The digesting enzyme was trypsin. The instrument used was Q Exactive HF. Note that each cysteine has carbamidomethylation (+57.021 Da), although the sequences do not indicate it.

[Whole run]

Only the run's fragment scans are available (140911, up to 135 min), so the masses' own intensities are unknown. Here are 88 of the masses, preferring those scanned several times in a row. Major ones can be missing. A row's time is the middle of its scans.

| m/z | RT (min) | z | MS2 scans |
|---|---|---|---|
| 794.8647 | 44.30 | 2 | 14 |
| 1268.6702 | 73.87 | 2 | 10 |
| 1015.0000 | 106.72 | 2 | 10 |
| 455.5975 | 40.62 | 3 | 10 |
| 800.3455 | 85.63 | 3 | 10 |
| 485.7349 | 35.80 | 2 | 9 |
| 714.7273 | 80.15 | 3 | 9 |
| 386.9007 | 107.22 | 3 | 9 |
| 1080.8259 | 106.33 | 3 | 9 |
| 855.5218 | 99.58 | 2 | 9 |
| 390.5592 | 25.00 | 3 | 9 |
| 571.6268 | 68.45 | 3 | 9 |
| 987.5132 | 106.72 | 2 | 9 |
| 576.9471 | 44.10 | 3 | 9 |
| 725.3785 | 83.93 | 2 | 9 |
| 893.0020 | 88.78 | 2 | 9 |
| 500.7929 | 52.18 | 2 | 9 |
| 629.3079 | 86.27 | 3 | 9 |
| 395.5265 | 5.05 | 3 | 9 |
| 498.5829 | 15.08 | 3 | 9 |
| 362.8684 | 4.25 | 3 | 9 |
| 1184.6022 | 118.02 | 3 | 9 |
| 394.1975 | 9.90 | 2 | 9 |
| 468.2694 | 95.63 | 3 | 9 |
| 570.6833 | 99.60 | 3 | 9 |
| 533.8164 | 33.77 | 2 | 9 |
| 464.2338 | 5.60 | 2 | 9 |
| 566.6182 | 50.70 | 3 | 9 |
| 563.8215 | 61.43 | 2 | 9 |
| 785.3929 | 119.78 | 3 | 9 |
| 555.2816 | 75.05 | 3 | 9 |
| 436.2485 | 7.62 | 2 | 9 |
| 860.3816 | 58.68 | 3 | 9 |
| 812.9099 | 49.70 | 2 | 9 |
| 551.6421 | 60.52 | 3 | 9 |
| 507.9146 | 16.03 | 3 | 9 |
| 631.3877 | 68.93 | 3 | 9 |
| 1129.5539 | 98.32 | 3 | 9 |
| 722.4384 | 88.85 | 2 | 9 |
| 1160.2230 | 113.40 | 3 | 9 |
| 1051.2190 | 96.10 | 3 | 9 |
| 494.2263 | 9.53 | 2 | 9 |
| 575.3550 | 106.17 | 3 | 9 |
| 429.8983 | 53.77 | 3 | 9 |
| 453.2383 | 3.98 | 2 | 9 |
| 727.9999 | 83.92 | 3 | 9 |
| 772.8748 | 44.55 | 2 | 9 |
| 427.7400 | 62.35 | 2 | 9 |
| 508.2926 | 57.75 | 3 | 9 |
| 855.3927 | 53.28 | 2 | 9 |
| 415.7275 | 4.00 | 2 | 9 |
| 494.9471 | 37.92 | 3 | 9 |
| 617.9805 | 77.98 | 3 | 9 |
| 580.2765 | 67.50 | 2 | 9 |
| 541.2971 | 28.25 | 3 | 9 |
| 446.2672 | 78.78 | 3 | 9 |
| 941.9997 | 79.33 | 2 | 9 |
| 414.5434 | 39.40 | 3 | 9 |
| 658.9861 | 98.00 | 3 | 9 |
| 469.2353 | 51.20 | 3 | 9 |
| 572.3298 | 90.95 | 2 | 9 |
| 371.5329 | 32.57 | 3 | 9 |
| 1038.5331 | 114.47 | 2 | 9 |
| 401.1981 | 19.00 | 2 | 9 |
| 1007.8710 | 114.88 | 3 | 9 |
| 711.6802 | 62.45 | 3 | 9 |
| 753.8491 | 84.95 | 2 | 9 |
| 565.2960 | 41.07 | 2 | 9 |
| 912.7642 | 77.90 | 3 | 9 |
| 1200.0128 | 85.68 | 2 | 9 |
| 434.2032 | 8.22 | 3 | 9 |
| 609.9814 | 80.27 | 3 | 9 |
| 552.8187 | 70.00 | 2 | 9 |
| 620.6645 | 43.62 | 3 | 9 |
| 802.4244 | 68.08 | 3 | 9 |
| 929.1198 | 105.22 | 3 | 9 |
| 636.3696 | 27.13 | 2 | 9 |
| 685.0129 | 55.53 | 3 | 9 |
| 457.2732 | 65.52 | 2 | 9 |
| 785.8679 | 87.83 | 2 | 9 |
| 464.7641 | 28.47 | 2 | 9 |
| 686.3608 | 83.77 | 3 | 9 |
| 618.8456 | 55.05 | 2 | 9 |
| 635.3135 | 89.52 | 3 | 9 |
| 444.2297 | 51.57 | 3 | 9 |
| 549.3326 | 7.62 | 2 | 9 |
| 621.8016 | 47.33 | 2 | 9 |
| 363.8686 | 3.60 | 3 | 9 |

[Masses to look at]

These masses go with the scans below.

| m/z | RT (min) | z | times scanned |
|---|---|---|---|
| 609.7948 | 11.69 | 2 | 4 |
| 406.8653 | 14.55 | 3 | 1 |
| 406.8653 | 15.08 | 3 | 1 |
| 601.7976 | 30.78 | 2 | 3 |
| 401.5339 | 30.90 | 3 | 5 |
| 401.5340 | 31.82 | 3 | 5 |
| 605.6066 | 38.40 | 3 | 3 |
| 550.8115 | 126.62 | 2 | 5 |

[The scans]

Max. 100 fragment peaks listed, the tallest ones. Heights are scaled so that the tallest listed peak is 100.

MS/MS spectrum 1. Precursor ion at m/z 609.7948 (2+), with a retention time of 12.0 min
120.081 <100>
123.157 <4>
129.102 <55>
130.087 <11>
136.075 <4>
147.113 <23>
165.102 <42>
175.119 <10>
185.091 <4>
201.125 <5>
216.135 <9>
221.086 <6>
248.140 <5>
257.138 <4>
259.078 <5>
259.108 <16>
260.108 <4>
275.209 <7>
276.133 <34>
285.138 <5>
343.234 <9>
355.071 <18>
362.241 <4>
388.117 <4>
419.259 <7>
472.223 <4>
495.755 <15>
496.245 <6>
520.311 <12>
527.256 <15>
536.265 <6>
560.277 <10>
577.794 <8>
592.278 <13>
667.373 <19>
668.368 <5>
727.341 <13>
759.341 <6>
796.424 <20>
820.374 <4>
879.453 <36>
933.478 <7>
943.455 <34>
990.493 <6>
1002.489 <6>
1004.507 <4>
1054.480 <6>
Assigned peaks: 120.081 imm(F); 129.102 y1-H2O; 130.087 y1-NH3; 147.113 y1; 216.135 internal-SK; 248.140 a2; 259.108 b2-NH3; 275.209 y2; 276.133 b2; 362.241 y3; 419.259 y4; 472.223 y8++; 520.311 y5; 527.256 y9-H2O++; 536.265 y9++; 577.794 parent-CH4SO++; 667.373 y6; 796.424 y7; 879.453 y8-CH4SO; 943.455 y8; 1054.480 b9-H2O
Call: FQM(ox)EFTGSKK
Probability: 0.99

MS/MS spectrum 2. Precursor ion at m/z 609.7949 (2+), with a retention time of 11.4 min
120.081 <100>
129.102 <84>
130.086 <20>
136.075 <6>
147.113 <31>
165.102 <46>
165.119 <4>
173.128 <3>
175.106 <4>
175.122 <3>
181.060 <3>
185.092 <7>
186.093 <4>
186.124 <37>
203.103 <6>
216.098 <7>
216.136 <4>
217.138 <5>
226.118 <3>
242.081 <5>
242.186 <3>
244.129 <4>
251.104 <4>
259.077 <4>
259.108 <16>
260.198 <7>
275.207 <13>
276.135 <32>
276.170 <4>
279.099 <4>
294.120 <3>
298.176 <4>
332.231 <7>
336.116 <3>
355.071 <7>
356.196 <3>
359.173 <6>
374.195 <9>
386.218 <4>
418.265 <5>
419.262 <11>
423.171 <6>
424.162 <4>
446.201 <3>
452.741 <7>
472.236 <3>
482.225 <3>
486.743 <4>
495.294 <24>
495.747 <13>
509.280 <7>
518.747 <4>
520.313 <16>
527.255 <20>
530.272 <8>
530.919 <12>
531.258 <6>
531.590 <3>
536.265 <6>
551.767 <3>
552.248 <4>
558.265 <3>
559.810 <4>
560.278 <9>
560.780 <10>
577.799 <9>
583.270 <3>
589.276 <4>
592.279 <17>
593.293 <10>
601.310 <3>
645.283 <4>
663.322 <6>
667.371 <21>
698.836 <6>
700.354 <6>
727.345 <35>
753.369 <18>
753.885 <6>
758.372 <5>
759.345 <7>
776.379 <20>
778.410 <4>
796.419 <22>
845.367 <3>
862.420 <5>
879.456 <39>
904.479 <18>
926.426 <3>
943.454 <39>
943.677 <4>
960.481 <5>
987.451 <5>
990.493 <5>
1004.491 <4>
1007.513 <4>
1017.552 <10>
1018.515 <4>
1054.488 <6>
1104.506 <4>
The same precursor as scan 1. Shared peaks include that scan's y1, y2, y4, y5, y6, y7, y8 and y9++.
Assigned peaks: 120.081 imm(F); 129.102 y1-H2O; 130.086 y1-NH3; 147.113 y1; 259.108 b2-NH3; 275.207 y2; 276.135 b2; 359.173 b3-CH4SO; 419.262 y4; 423.171 b3; 472.236 y8++; 520.313 y5; 527.255 y9-H2O++; 536.265 y9++; 577.799 parent-CH4SO++; 667.371 y6; 778.410 y7-H2O; 796.419 y7; 879.456 y8-CH4SO; 926.426 y8-NH3; 943.454 y8; 1007.513 y9-CH4SO; 1054.488 y9-NH3
Call: FQM(ox)EFTGSKK
Probability: 0.99

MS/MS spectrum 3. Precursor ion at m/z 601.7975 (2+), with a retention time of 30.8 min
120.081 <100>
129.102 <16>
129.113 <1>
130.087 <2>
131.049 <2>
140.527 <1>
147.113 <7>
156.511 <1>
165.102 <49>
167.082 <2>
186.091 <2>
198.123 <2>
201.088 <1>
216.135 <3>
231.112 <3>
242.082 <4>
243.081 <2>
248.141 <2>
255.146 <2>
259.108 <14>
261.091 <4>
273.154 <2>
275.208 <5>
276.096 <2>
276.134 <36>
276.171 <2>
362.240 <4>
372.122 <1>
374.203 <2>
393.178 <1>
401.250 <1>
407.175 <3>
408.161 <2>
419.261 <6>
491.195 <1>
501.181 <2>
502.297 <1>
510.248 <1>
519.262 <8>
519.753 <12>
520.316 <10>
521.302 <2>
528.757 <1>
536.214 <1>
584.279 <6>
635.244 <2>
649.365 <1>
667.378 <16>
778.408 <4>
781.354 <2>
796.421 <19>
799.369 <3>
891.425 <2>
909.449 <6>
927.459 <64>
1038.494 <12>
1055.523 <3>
Relative to scan 1, the neutral mass is about 15.99 Da lighter. The peaks in common include that scan's b2, y1, y2, y3, y4, y6 and y7. Moved by the same mass: scan 1's y8 to 927.459.
Assigned peaks: 120.081 imm(F); 129.102 y1-H2O; 130.087 y1-NH3; 147.113 y1; 198.123 internal-SK-H2O; 216.135 internal-SK; 243.081 internal-ME-H2O; 248.141 a2; 255.146 internal-GSK-H2O; 259.108 b2-NH3; 261.091 internal-ME; 273.154 internal-GSK; 275.208 y2; 276.134 b2; 362.240 y3; 374.203 internal-TGSK; 393.178 internal-FTGS; 401.250 y4-H2O; 407.175 b3; 408.161 internal-MEF; 419.261 y4; 502.297 y5-H2O; 519.262 y9-H2O++; 519.753 y9-NH3++; 536.214 b4; 649.365 y6-H2O; 667.378 y6; 778.408 y7-H2O; 796.421 y7; 909.449 y8-H2O; 927.459 y8; 1038.494 y9-NH3; 1055.523 y9
Call: FQMEFTGSKK
Probability: 0.99

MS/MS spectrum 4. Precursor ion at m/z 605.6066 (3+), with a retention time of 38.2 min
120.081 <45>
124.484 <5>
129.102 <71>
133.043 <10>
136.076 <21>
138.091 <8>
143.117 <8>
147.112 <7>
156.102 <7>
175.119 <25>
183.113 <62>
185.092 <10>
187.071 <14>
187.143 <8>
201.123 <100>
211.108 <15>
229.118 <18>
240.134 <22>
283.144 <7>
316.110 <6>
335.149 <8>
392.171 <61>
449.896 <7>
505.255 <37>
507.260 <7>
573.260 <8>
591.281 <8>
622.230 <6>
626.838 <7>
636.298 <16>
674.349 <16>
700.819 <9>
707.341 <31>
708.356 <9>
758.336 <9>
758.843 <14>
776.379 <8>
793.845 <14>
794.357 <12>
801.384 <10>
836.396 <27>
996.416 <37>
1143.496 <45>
Assigned peaks: 120.081 imm(F); 133.043 imm(C(cam)); 175.119 y1; 187.071 internal-AD; 201.123 a2; 211.108 b2-H2O; 229.118 b2; 335.149 y2; 392.171 y3; 505.255 y4; 636.298 y10++; 700.819 y11++; 707.341 y6; 758.336 y12++; 758.843 y12++ isotope; 793.845 y13++; 801.384 b7-H2O; 836.396 y7; 996.416 y8; 1143.496 y9
Call: EVADEKFCETTIGCR
Probability: 0.99

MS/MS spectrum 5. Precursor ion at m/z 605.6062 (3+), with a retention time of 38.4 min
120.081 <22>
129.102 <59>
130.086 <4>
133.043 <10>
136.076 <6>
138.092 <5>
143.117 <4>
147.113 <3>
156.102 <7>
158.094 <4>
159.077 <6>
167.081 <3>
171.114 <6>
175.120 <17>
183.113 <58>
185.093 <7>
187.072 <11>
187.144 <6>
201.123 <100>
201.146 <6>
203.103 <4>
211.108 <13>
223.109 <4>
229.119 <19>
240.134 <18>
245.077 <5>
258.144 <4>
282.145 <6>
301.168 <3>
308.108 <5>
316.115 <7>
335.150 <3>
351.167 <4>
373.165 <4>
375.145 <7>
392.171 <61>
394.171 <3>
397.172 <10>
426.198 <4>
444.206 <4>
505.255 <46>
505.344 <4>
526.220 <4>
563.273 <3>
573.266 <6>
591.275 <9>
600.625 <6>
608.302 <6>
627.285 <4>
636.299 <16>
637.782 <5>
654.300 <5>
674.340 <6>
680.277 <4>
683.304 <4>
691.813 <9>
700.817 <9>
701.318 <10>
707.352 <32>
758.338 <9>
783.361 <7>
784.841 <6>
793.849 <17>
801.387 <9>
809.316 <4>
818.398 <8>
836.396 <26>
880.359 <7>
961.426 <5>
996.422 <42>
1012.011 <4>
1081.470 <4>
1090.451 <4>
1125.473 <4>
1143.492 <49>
The same precursor as scan 4 and at about the same time. The peaks in common include that scan's y6, y7, y8, y9, y10++, y11++, y12++ and y13++.
Assigned peaks: 120.081 imm(F); 133.043 imm(C(cam)); 143.117 internal-VA-CO; 158.094 y1-NH3; 159.077 internal-AD-CO; 171.114 internal-VA; 175.120 y1; 185.093 internal-TT-H2O; 187.072 internal-AD; 201.123 a2; 203.103 internal-TT; 211.108 b2-H2O; 229.119 b2; 240.134 internal-EK-H2O; 245.077 internal-DE; 258.144 internal-EK; 282.145 b3-H2O; 308.108 internal-FC; 316.115 internal-ADE; 335.150 y2; 375.145 y3-NH3; 392.171 y3; 397.172 b4-H2O; 444.206 internal-ADEK; 505.255 y4; 526.220 b5-H2O; 627.285 y10-H2O++; 636.299 y10++; 654.300 b6-H2O; 691.813 y11-H2O++; 700.817 y11++; 701.318 y11++ isotope; 707.352 y6; 758.338 y12++; 784.841 y13-H2O++; 793.849 y13++; 801.387 b7-H2O; 836.396 y7; 961.426 b8-H2O; 996.422 y8; 1090.451 b9-H2O; 1125.473 y9-H2O; 1143.492 y9
Call: EVADEKFCETTIGCR
Probability: 0.99

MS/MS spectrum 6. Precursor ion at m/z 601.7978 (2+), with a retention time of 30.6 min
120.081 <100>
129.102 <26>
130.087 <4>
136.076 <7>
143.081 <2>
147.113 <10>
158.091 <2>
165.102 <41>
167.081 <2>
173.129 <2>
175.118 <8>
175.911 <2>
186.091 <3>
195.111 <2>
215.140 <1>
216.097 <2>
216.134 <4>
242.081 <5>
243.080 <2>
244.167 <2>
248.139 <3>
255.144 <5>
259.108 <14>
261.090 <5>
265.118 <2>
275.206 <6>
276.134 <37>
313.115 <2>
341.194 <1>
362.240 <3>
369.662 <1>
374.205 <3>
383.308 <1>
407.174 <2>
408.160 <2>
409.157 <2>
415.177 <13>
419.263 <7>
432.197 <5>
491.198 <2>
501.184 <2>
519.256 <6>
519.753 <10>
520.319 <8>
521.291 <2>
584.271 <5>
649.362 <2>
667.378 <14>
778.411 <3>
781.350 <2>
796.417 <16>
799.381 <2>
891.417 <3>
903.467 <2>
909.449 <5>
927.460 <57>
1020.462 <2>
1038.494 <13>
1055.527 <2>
The same precursor as scan 3 and at about the same time. Recurring here: that scan's y1, y2, y3, y4, y6, y7, y8 and y9.
Assigned peaks: 120.081 imm(F); 129.102 y1-H2O; 130.087 y1-NH3; 147.113 y1; 216.134 internal-SK; 243.080 internal-ME-H2O; 248.139 a2; 259.108 b2-NH3; 261.090 internal-ME; 275.206 y2; 276.134 b2; 362.240 y3; 374.205 internal-TGSK; 407.174 b3; 408.160 internal-MEF; 419.263 y4; 519.256 y9-H2O++; 519.753 y9-NH3++; 649.362 y6-H2O; 667.378 y6; 778.411 y7-H2O; 796.417 y7; 909.449 y8-H2O; 927.460 y8; 1038.494 y9-NH3; 1055.527 y9
Call: FQMEFTGSKK
Probability: 0.99

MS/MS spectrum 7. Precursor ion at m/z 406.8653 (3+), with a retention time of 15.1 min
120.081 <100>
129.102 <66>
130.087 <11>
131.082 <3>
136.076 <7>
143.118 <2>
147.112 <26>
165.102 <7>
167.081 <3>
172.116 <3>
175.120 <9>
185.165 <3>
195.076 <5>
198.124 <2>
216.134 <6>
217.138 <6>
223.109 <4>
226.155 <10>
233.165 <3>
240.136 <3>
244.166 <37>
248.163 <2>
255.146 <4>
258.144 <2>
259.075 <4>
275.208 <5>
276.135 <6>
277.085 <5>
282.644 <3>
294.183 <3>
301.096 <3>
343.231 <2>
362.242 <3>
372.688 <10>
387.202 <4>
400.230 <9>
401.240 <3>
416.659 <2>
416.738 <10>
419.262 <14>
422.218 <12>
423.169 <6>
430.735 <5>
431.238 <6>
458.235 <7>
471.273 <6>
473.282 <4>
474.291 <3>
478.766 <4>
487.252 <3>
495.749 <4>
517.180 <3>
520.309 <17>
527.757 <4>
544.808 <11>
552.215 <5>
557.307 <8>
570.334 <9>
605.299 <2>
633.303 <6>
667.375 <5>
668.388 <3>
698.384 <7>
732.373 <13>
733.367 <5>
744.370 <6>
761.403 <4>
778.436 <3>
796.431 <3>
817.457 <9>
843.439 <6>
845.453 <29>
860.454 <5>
Same neutral mass as scan 1, at another charge, but 3 min later. Shared peaks include scan 1's b2, y1, y2, y3, y4, y5, y6 and y7.
Assigned peaks: 120.081 imm(F); 129.102 y1-H2O; 130.087 y1-NH3; 147.112 y1; 275.208 y2; 276.135 b2; 362.242 y3; 419.262 y4; 423.169 b3; 520.309 y5; 527.757 y9-NH3++; 552.215 b4; 667.375 y6; 796.431 y7
Call: FQM(ox)EFTGSKK
Probability: 0.99

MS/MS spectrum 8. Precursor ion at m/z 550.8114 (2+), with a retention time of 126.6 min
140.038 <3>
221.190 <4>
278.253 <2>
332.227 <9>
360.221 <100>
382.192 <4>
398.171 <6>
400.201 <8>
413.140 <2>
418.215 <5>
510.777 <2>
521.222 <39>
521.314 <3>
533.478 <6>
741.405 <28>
Assigned peaks: none
Call: unassigned

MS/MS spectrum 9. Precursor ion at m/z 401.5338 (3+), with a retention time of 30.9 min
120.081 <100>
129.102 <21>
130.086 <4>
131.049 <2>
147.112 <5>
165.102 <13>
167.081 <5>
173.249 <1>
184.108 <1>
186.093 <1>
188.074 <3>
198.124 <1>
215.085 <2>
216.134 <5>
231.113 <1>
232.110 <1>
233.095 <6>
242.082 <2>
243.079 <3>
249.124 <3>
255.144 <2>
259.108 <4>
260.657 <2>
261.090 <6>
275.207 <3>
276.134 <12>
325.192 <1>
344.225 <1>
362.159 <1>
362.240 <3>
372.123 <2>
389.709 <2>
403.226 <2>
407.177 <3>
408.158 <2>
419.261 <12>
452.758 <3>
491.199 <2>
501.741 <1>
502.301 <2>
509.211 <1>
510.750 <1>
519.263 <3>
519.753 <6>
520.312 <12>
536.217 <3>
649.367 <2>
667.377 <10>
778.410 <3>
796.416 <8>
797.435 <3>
The same neutral mass as scan 3, in a different charge state and at about the same time. The peaks in common include that scan's b3, b4, y1, y2, y3, y4, y6 and y7.
Assigned peaks: 120.081 imm(F); 129.102 y1-H2O; 130.086 y1-NH3; 147.112 y1; 198.124 internal-SK-H2O; 216.134 internal-SK; 231.113 internal-FT-H2O; 233.095 internal-ME-CO; 243.079 internal-ME-H2O; 249.124 internal-FT; 259.108 b2-NH3; 260.657 y5++; 261.090 internal-ME; 275.207 y2; 276.134 b2; 344.225 y3-H2O; 362.240 y3; 389.709 y7-H2O++; 407.177 b3; 408.158 internal-MEF; 419.261 y4; 502.301 y5-H2O; 519.263 y9-H2O++; 519.753 y9-NH3++; 520.312 y5; 536.217 b4; 649.367 y6-H2O; 667.377 y6; 778.410 y7-H2O; 796.416 y7
Call: FQMEFTGSKK
Probability: 0.99

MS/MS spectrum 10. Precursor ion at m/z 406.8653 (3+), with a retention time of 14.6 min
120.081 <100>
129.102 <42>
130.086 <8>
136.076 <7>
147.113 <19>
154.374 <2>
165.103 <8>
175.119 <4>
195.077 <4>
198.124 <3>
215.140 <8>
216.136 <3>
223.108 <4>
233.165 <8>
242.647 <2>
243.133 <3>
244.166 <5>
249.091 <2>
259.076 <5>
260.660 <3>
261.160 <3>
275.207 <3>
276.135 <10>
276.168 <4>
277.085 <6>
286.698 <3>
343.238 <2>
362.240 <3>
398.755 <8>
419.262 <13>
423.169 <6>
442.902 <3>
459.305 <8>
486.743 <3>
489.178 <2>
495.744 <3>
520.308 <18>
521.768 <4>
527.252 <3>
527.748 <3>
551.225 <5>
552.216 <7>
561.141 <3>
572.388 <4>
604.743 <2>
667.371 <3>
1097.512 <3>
The same precursor as scan 7. Shared peaks include scan 7's b3, b4, y1, y2, y3, y4, y5 and y6.
Assigned peaks: 120.081 imm(F); 129.102 y1-H2O; 130.086 y1-NH3; 147.113 y1; 198.124 internal-SK-H2O; 216.136 internal-SK; 249.091 internal-M(ox)E-CO; 259.076 internal-M(ox)E-H2O; 260.660 y5++; 275.207 y2; 276.135 b2; 277.085 internal-M(ox)E; 362.240 y3; 419.262 y4; 423.169 b3; 520.308 y5; 527.252 y9-H2O++; 527.748 y9-NH3++; 552.216 b4; 667.371 y6
Call: FQM(ox)EFTGSKK
Probability: 0.99

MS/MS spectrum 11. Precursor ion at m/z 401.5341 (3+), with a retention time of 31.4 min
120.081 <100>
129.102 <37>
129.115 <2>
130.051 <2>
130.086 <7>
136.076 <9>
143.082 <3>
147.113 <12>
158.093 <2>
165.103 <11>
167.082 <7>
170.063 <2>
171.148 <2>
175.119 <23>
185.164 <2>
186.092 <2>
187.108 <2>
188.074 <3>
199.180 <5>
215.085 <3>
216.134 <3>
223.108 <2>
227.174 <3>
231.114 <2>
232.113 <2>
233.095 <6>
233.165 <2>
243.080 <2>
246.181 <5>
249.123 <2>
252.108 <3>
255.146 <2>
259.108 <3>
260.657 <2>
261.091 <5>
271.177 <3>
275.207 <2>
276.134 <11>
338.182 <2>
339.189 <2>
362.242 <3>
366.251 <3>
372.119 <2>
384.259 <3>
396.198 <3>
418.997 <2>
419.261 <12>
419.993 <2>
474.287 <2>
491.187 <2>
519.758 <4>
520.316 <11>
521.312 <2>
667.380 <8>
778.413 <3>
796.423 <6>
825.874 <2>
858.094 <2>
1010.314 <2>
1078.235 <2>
The same neutral mass as scan 3, at another charge. Recurring here: that scan's b2, y1, y2, y3, y4, y6 and y7.
Assigned peaks: 120.081 imm(F); 129.102 y1-H2O; 130.086 y1-NH3; 147.113 y1; 216.134 internal-SK; 231.114 internal-FT-H2O; 233.095 internal-ME-CO; 243.080 internal-ME-H2O; 249.123 internal-FT; 259.108 b2-NH3; 260.657 y5++; 261.091 internal-ME; 275.207 y2; 276.134 b2; 362.242 y3; 419.261 y4; 519.758 y9-NH3++; 520.316 y5; 667.380 y6; 778.413 y7-H2O; 796.423 y7
Call: FQMEFTGSKK
Probability: 0.99

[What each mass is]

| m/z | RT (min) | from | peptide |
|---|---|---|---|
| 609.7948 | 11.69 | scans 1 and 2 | FQM(ox)EFTGSKK |
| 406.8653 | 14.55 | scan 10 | FQM(ox)EFTGSKK |
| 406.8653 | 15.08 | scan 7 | FQM(ox)EFTGSKK |
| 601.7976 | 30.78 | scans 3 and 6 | FQMEFTGSKK |
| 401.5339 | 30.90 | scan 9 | FQMEFTGSKK |
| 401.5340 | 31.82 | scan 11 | FQMEFTGSKK |
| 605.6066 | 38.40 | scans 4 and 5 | EVADEKFCETTIGCR |
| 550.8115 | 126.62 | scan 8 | unknown |